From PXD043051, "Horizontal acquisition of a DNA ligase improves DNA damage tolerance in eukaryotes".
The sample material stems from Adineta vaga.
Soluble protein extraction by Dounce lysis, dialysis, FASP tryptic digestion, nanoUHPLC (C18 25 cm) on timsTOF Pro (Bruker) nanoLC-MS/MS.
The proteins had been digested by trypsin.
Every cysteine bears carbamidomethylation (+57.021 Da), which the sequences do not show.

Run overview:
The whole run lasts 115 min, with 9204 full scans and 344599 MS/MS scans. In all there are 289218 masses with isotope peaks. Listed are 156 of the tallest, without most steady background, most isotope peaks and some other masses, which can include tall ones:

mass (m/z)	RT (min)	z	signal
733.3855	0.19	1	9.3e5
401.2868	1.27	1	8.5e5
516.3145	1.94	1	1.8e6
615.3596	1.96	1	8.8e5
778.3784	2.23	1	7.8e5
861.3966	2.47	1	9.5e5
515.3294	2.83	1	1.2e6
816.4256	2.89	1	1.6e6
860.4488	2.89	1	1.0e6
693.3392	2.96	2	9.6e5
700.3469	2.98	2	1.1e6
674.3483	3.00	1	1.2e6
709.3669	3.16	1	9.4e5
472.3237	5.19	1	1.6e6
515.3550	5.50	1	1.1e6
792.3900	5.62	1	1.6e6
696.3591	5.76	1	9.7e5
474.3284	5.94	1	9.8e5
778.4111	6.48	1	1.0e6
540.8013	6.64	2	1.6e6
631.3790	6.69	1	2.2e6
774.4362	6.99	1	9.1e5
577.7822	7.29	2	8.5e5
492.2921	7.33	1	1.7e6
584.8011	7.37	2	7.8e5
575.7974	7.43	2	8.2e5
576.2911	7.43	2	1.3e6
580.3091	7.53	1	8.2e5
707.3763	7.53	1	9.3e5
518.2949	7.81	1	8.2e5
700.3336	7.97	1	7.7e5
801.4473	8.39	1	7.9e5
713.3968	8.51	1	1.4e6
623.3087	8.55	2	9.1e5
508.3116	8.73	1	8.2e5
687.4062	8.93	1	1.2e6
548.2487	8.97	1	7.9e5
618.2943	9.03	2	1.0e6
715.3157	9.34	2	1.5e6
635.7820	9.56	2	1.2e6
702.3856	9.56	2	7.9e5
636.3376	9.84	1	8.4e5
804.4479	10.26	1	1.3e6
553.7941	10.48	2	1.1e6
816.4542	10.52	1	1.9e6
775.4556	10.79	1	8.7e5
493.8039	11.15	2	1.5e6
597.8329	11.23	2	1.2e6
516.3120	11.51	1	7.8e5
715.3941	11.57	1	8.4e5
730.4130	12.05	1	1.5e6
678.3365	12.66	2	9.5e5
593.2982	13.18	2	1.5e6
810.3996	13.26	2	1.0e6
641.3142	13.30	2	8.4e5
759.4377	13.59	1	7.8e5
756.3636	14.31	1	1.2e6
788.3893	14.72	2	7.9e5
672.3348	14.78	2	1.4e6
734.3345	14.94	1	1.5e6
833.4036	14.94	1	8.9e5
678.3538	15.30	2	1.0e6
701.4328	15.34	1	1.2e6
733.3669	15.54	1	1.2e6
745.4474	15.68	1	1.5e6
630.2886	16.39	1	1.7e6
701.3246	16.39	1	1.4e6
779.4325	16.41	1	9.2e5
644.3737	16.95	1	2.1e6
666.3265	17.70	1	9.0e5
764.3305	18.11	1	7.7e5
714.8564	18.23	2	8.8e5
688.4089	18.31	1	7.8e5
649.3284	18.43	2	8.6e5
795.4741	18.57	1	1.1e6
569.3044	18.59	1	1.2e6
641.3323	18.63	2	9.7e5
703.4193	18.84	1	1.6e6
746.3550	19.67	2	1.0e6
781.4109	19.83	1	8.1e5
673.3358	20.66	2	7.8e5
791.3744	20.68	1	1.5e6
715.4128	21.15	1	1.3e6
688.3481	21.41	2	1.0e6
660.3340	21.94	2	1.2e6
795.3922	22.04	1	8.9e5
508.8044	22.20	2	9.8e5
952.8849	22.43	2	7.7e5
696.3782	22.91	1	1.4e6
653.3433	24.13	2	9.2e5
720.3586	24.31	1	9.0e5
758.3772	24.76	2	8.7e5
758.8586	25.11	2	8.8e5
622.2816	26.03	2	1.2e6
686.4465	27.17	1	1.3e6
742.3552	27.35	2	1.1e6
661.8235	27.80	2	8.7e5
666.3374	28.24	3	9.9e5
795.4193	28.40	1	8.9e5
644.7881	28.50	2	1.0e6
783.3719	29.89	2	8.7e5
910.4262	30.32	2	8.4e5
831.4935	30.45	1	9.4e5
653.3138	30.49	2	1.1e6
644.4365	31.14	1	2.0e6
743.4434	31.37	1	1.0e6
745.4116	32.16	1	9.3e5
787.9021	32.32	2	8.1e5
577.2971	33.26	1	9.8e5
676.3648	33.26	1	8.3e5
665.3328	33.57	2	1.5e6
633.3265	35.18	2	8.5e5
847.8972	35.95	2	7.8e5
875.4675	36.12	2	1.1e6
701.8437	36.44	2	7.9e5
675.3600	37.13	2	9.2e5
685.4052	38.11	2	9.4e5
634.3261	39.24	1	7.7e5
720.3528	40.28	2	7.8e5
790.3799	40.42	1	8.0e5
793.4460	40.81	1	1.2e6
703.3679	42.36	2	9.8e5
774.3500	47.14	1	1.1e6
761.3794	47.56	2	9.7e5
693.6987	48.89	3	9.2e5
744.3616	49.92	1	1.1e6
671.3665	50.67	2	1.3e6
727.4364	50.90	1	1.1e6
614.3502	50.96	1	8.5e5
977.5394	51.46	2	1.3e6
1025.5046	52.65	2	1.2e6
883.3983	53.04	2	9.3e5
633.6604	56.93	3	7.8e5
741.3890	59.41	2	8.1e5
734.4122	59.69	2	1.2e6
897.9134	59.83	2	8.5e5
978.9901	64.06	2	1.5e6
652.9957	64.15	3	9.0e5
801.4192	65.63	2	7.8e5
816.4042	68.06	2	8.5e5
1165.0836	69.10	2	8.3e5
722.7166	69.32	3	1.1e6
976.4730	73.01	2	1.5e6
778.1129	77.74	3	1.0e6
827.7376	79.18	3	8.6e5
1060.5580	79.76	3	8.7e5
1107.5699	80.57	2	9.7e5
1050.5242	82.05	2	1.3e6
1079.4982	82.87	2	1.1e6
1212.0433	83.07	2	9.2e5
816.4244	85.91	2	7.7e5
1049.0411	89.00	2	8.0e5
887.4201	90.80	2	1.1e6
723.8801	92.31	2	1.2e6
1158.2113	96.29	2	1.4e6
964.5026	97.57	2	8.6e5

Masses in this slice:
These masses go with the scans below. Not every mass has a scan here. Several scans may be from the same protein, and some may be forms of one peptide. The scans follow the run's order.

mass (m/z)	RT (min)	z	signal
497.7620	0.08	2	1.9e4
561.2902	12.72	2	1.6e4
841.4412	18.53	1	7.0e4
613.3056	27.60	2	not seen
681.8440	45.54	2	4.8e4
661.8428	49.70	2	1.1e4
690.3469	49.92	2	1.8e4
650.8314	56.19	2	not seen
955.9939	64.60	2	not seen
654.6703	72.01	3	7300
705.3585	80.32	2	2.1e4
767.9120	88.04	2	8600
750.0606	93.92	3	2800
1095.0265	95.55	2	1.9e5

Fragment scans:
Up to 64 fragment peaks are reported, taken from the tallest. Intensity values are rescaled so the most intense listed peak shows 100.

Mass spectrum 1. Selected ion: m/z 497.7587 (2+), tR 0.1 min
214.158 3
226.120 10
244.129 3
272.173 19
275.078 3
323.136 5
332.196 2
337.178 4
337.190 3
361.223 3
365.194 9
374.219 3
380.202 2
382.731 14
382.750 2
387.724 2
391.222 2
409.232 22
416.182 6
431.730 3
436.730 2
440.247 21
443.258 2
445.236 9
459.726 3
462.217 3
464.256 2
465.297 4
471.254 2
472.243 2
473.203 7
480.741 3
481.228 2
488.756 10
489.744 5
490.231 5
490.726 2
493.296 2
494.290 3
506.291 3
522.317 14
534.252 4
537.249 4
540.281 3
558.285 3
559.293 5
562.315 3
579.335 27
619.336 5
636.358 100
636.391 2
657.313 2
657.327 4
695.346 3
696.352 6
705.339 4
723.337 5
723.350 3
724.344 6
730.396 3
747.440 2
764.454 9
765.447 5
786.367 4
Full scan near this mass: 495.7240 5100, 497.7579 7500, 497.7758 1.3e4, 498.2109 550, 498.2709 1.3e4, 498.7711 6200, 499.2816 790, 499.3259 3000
Sequence: DDKGGIHPR
Confidence in the match: 99%
Peak annotations: 244.129 -> internal DK | 272.173 -> y2 | 365.194 -> internal GGIH | 374.219 -> y7-NH3^2 | 382.731 -> y7^2 | 391.222 -> y3-H2O | 409.232 -> y3 | 416.182 -> b4 | 431.730 -> y8-NH3^2 | 440.247 -> y8^2 | 473.203 -> b5 | 488.756 -> p-H2O^2 | 522.317 -> y4 | 562.315 -> y5-NH3 | 579.335 -> y5 | 619.336 -> y6-NH3 | 636.358 -> y6 | 695.346 -> a7 | 705.339 -> b7-H2O | 723.337 -> b7 | 747.440 -> y7-NH3 | 764.454 -> y7

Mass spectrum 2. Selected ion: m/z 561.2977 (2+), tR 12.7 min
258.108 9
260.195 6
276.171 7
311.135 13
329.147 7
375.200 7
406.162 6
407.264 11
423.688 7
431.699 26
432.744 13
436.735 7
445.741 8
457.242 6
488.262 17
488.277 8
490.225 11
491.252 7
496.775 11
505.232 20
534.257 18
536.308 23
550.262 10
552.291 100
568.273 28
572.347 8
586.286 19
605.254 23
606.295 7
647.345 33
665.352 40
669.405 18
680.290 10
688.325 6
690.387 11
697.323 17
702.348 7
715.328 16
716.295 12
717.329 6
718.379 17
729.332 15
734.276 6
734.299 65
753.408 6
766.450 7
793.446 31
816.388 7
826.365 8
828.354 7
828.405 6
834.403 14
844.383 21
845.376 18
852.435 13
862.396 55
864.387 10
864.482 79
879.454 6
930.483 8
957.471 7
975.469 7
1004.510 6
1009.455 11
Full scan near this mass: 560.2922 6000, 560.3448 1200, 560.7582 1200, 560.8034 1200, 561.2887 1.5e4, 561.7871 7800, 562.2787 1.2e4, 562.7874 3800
Sequence: QGE[+14.0157]KEEFIK
Confidence in the match: 85%
Peak annotations: 260.195 -> y2 | 311.135 -> b3-H2O | 329.147 -> b3 | 406.162 -> internal EEF | 407.264 -> y3 | 431.699 -> b7^2 | 457.242 -> b4 | 488.262 -> y8-H2O^2 | 534.257 -> internal KEEF | 536.308 -> y4 | 552.291 -> p-H2O^2 | 568.273 -> b5-H2O | 586.286 -> b5 | 647.345 -> y5-H2O | 665.352 -> y5 | 697.323 -> b6-H2O | 715.328 -> b6 | 793.446 -> y6 | 834.403 -> a7 | 844.383 -> b7-H2O | 845.376 -> b7-NH3 | 862.396 -> b7 | 957.471 -> b8-H2O | 975.469 -> b8

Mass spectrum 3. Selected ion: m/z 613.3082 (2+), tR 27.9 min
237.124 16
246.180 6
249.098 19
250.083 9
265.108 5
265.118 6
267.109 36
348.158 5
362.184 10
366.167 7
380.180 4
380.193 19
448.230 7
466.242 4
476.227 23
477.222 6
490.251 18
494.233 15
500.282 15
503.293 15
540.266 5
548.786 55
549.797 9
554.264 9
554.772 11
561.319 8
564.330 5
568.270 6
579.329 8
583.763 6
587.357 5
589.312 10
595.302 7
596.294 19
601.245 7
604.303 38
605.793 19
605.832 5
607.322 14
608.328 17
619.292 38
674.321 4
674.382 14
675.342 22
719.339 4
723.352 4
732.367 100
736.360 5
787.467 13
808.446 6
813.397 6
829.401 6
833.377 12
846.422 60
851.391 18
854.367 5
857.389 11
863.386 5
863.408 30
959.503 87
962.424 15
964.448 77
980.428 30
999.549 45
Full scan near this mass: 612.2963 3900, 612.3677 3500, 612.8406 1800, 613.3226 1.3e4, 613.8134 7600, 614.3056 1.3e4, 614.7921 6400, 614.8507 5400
Sequence: EHLNVEEEVK
Confidence in the match: 99%
Peak annotations: 246.180 -> y2 | 249.098 -> b2-H2O | 267.109 -> b2 | 362.184 -> b3-H2O | 380.193 -> b3 | 466.242 -> a4 | 476.227 -> b4-H2O | 494.233 -> b4 | 540.266 -> y9-NH3^2 | 548.786 -> y9^2 | 604.303 -> p-H2O^2 | 732.367 -> y6 | 829.401 -> y7-NH3 | 833.377 -> b7-H2O | 846.422 -> y7 | 851.391 -> b7 | 959.503 -> y8 | 962.424 -> b8-H2O | 980.428 -> b8

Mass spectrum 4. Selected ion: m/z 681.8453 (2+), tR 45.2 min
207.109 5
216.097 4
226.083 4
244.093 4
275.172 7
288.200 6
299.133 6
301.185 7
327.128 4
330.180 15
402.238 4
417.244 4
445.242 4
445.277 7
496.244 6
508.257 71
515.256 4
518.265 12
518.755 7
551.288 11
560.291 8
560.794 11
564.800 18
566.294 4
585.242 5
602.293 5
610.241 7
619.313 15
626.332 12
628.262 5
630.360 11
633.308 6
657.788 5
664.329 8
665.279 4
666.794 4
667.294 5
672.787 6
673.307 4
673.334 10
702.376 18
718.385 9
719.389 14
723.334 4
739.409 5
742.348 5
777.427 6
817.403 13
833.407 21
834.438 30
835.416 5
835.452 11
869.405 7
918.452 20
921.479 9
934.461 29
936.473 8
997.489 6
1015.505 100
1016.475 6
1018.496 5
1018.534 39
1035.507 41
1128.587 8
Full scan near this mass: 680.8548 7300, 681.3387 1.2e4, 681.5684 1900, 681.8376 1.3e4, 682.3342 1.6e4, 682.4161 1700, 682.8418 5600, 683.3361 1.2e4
Sequence: FSLPTDEQGIQK
Confidence in the match: 99%
Peak annotations: 207.109 -> a2 | 275.172 -> y2 | 330.180 -> b3-H2O | 445.242 -> b4 | 445.277 -> y4 | 508.257 -> y9^2 | 564.800 -> y10^2 | 628.262 -> internal PTDEQG | 673.334 -> p-NH3^2 | 702.376 -> y6 | 817.403 -> y7 | 918.452 -> y8 | 997.489 -> y9-H2O | 1015.505 -> y9 | 1128.587 -> y10

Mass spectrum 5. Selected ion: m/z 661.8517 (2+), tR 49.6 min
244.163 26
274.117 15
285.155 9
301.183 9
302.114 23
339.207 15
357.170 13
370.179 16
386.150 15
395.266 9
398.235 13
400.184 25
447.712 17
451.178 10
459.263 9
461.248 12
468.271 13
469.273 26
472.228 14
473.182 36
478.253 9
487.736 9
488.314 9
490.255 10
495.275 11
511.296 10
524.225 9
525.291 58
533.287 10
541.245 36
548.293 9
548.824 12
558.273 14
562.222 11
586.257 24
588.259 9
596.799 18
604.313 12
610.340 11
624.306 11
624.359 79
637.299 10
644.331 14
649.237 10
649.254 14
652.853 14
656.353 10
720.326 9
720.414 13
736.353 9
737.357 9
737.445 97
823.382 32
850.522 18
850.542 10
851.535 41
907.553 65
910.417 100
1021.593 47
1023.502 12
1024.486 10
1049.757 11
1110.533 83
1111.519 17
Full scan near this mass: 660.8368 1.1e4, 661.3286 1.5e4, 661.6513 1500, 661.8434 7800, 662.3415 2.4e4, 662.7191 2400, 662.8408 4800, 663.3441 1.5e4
Sequence: LVSISSFESEPK
Confidence in the match: 99%
Peak annotations: 244.163 -> y2 | 395.266 -> b4-H2O | 736.353 -> y6 | 823.382 -> y7 | 910.417 -> y8 | 1023.502 -> y9 | 1110.533 -> y10

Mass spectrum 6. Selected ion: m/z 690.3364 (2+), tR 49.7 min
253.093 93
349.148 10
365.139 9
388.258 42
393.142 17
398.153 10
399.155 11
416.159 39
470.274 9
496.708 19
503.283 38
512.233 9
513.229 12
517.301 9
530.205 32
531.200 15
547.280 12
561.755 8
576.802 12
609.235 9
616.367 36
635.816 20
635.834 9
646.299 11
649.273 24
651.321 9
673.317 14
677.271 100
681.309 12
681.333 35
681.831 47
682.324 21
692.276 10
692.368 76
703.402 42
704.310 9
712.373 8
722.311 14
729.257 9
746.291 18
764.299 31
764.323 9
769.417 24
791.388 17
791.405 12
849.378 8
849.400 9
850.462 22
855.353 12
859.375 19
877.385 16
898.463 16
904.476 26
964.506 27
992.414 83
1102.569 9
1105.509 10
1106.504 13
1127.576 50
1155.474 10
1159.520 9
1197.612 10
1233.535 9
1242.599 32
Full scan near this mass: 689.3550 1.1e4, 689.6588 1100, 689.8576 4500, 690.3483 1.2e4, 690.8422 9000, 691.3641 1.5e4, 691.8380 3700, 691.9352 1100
Sequence: HDYNFSIDLAGK
Confidence in the match: 99%
Peak annotations: 253.093 -> b2 | 349.148 -> internal NFS | 388.258 -> y4 | 393.142 -> internal DYN | 398.153 -> b3-H2O | 416.159 -> b3 | 496.708 -> b8^2 | 503.283 -> y5 | 530.205 -> b4 | 616.367 -> y6 | 649.273 -> a5 | 677.271 -> b5 | 681.333 -> p-H2O^2 | 681.831 -> p-NH3^2 | 703.402 -> y7 | 746.291 -> b6-H2O | 764.299 -> b6 | 850.462 -> y8 | 859.375 -> b7-H2O | 877.385 -> b7 | 964.506 -> y9 | 992.414 -> b8 | 1105.509 -> b9 | 1106.504 -> b9 M+1 | 1127.576 -> y10 | 1159.520 -> b10-NH3 | 1233.535 -> b11 | 1242.599 -> y11

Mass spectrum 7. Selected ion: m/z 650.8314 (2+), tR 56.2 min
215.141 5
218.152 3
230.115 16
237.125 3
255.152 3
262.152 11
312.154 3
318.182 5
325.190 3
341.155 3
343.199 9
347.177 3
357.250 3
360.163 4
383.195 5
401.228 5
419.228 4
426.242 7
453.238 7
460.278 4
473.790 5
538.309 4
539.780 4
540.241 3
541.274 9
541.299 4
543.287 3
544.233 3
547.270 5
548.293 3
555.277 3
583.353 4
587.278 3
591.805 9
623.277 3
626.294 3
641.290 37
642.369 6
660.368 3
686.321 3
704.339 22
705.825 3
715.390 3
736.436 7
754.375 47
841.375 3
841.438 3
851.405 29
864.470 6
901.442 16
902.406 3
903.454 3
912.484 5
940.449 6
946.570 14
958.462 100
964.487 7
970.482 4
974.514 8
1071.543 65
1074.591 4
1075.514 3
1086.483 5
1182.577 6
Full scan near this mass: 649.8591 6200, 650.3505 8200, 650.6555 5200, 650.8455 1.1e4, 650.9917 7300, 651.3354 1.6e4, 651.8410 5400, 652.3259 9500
Sequence: TQIGFITYDSR
Confidence in the match: 99%
Peak annotations: 215.141 -> internal IT | 230.115 -> b2 | 262.152 -> y2 | 318.182 -> internal IGF | 325.190 -> b3-H2O | 343.199 -> b3 | 383.195 -> b4-NH3 | 419.228 -> internal GFIT | 540.241 -> y4 | 623.277 -> y5-H2O | 641.290 -> y5 | 642.369 -> b6-H2O | 660.368 -> b6 | 754.375 -> y6 | 901.442 -> y7 | 940.449 -> y8-H2O | 958.462 -> y8 | 1071.543 -> y9 | 1182.577 -> y10-NH3

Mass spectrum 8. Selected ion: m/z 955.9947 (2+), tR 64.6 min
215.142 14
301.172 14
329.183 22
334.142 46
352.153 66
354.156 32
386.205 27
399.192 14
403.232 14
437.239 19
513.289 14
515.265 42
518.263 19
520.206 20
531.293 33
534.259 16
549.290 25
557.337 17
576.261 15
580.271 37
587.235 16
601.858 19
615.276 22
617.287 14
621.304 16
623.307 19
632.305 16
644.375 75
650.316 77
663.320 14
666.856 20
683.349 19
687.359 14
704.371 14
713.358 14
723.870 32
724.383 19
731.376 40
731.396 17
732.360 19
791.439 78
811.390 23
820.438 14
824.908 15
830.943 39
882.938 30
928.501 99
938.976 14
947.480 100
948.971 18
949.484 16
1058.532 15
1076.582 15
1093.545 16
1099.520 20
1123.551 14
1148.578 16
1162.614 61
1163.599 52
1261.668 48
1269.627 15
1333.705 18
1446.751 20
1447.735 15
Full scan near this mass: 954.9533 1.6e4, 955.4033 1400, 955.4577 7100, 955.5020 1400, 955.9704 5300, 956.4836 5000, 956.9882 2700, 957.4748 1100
Sequence: SYTLNAVSFHFLQQQK
Confidence in the match: 99%
Peak annotations: 329.183 -> internal TLN | 334.142 -> b3-H2O | 352.153 -> b3 | 386.205 -> y3-NH3 | 403.232 -> y3 | 531.293 -> y4 | 632.305 -> b6-H2O | 644.375 -> y5 | 650.316 -> b6 | 666.856 -> y11^2 | 723.870 -> y12^2 | 731.376 -> b7-H2O | 732.360 -> b7-NH3 | 791.439 -> y6 | 830.943 -> y14^2 | 882.938 -> b15^2 | 928.501 -> y7 | 947.480 -> p-NH3^2 | 1058.532 -> y8-NH3 | 1162.614 -> y9 | 1261.668 -> y10 | 1446.751 -> y12

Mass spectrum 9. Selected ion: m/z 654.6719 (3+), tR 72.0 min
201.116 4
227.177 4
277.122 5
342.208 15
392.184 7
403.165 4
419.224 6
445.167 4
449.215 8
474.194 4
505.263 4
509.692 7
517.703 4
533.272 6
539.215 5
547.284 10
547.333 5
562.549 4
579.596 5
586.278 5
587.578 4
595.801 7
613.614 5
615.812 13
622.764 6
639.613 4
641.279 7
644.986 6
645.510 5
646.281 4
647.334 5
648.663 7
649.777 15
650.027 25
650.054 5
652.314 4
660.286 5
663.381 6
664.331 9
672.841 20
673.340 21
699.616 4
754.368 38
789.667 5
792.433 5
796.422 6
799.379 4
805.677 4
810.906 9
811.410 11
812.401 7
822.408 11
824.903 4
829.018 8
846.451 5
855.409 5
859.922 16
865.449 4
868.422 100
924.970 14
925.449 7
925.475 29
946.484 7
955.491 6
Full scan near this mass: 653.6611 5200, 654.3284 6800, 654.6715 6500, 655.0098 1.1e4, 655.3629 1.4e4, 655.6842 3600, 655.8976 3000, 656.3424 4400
Sequence: unidentified

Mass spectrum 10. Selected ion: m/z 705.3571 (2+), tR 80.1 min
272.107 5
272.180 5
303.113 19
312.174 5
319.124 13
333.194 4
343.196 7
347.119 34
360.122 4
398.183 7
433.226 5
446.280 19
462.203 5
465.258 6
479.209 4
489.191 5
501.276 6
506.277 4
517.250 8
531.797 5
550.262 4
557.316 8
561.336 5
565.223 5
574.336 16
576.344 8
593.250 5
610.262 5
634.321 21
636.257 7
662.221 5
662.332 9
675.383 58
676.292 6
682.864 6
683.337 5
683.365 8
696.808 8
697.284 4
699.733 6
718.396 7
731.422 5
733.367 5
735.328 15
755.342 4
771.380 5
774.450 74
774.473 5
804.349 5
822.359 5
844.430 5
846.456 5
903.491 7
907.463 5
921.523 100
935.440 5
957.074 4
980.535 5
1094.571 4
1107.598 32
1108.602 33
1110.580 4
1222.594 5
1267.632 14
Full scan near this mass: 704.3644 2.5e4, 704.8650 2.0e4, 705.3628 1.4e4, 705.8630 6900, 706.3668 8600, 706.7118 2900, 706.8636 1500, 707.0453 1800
Sequence: AACWFVTQLWK
Confidence in the match: 99%
Peak annotations: 303.113 -> b3 | 319.124 -> internal CW-CO | 333.194 -> y2 | 343.196 -> internal TQL | 347.119 -> internal CW | 433.226 -> internal WFV | 446.280 -> y3 | 489.191 -> b4 | 557.316 -> y4-NH3 | 565.223 -> internal ACWF | 574.336 -> y4 | 634.321 -> y9^2 | 636.257 -> b5 | 675.383 -> y5 | 735.328 -> b6 | 774.450 -> y6 | 921.523 -> y7 | 1107.598 -> y8 | 1108.602 -> y8 M+1 | 1267.632 -> y9

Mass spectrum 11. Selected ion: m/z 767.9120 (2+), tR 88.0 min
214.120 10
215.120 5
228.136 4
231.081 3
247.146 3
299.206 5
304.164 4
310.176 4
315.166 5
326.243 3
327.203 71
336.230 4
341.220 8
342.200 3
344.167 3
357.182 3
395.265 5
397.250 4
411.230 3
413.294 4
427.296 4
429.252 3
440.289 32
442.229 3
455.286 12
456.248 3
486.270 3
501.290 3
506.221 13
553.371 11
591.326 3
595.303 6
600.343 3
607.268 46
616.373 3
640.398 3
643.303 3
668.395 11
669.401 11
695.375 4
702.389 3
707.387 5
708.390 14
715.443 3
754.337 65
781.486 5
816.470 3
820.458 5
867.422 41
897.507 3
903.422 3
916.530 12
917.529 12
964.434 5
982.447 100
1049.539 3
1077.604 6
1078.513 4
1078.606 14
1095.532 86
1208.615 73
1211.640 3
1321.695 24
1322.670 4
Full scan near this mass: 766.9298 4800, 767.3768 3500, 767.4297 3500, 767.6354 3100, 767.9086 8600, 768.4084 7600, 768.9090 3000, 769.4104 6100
Sequence: NVILIDLFTSDER
Confidence in the match: 99%
Peak annotations: 214.120 -> b2 | 299.206 -> a3 | 304.164 -> y2 | 310.176 -> b3-NH3 | 326.243 -> internal VIL | 327.203 -> b3 | 342.200 -> internal LID | 440.289 -> b4 | 455.286 -> internal ILID | 506.221 -> y4 | 553.371 -> b5 | 607.268 -> y5 | 668.395 -> b6 | 754.337 -> y6 | 781.486 -> b7 | 867.422 -> y7 | 964.434 -> y8-H2O | 982.447 -> y8 | 1078.513 -> y9-NH3 | 1095.532 -> y9 | 1208.615 -> y10 | 1321.695 -> y11

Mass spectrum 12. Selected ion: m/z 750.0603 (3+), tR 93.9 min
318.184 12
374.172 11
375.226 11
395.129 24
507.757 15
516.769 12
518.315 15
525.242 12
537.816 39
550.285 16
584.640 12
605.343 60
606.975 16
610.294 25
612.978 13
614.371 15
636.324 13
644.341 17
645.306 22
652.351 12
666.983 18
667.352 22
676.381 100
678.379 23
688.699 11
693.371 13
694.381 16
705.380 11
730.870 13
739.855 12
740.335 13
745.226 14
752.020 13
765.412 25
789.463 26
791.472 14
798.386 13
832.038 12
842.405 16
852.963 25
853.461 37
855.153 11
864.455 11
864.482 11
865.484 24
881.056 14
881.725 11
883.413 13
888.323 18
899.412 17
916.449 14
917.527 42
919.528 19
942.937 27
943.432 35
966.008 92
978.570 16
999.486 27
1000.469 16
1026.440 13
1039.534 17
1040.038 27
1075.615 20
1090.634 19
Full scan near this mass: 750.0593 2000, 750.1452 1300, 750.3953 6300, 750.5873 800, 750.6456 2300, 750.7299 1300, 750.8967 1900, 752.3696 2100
Sequence: GIFPEPEHDPVIQIASMVIR
Confidence in the match: 90%
Peak annotations: 318.184 -> b3 | 374.172 -> internal FPE | 518.315 -> y4 | 605.343 -> y5 | 644.341 -> y17^3 | 676.381 -> y6 | 789.463 -> y7 | 852.963 -> y15^2 | 853.461 -> y15^2 M+1 | 917.527 -> y8 | 966.008 -> y17^2 | 1039.534 -> y18^2 | 1040.038 -> y18^2 M+1

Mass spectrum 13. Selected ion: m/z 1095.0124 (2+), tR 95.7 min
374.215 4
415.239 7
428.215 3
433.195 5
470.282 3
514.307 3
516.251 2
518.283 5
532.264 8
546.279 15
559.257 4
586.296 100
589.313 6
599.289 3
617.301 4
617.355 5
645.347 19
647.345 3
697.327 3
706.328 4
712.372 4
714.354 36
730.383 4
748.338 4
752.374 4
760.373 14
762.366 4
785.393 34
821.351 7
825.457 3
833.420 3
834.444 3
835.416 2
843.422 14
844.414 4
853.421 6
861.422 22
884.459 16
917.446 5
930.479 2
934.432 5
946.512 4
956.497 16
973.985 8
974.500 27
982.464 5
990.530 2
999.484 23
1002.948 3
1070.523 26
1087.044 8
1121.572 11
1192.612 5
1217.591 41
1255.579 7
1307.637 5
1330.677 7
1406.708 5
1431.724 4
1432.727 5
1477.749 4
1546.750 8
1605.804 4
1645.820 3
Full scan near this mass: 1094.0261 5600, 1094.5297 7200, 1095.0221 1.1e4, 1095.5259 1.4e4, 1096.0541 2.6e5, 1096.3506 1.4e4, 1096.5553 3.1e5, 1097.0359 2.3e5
Sequence: IAQDMFDICLETYDWLR
Confidence in the match: 90%
Peak annotations: 428.215 -> b4 | 559.257 -> b5 | 589.313 -> y4 | 706.328 -> b6 | 752.374 -> y5 | 821.351 -> b7 | 835.416 -> y6-H2O | 853.421 -> y6 | 934.432 -> b8 | 982.464 -> y7 | 1002.948 -> y15^2 | 1255.579 -> y9

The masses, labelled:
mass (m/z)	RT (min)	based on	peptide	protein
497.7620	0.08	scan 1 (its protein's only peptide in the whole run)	DDKGGIHPR	Sialate O-acetylesterase domain-containing protein (A0A814SYZ9) (rests on one peptide)
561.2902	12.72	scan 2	QGE[+14.0157]KEEFIK	DNA polymerase delta catalytic subunit (A0A816CFE0)
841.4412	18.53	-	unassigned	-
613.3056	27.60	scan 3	EHLNVEEEVK	Small ribosomal subunit protein mS26 (A0A814Q405)
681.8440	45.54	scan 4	FSLPTDEQGIQK	DNA polymerase delta catalytic subunit (A0A816CFE0)
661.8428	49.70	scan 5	LVSISSFESEPK	Small ribosomal subunit protein mS26 (A0A814Q405)
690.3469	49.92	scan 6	HDYNFSIDLAGK	Small ribosomal subunit protein mS26 (A0A814Q405)
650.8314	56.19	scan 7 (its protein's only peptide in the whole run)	TQIGFITYDSR	Uncharacterized protein (A0A814RC56) (rests on one peptide)
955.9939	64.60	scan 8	SYTLNAVSFHFLQQQK	DNA polymerase delta catalytic subunit (A0A816CFE0)
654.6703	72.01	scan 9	unassigned	-
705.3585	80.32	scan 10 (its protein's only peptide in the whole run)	AACWFVTQLWK	Uncharacterized protein (A0A814LMZ6) (rests on one peptide)
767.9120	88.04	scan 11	NVILIDLFTSDER	Uncharacterized protein (A0A815GBR4)
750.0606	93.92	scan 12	GIFPEPEHDPVIQIASMVIR	DNA polymerase delta catalytic subunit (A0A816CFE0)
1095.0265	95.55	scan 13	IAQDMFDICLETYDWLR	Uncharacterized protein (A0A815GBR4)

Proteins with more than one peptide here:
- Scans 2, 4, 8 and 12: 4 peptides of DNA polymerase delta catalytic subunit (XAT740_LOCUS50055, A0A816CFE0, Adineta ricciae). These scans cover residues 154-165, 1101-1129 and 1248-1263 of its 1510 residues.
- Scans 3, 5 and 6: 3 peptides of Small ribosomal subunit protein mS26 (EDS130_LOCUS20680, A0A814Q405, Adineta ricciae). These scans cover residues 132-141, 168-179 and 196-207 of its 221 residues.
- Scans 11 and 13: 2 peptides of Uncharacterized protein (EDS130_LOCUS12202, A0A815GBR4, Adineta ricciae). These scans cover residues 126-138 and 145-161 of its 169 residues.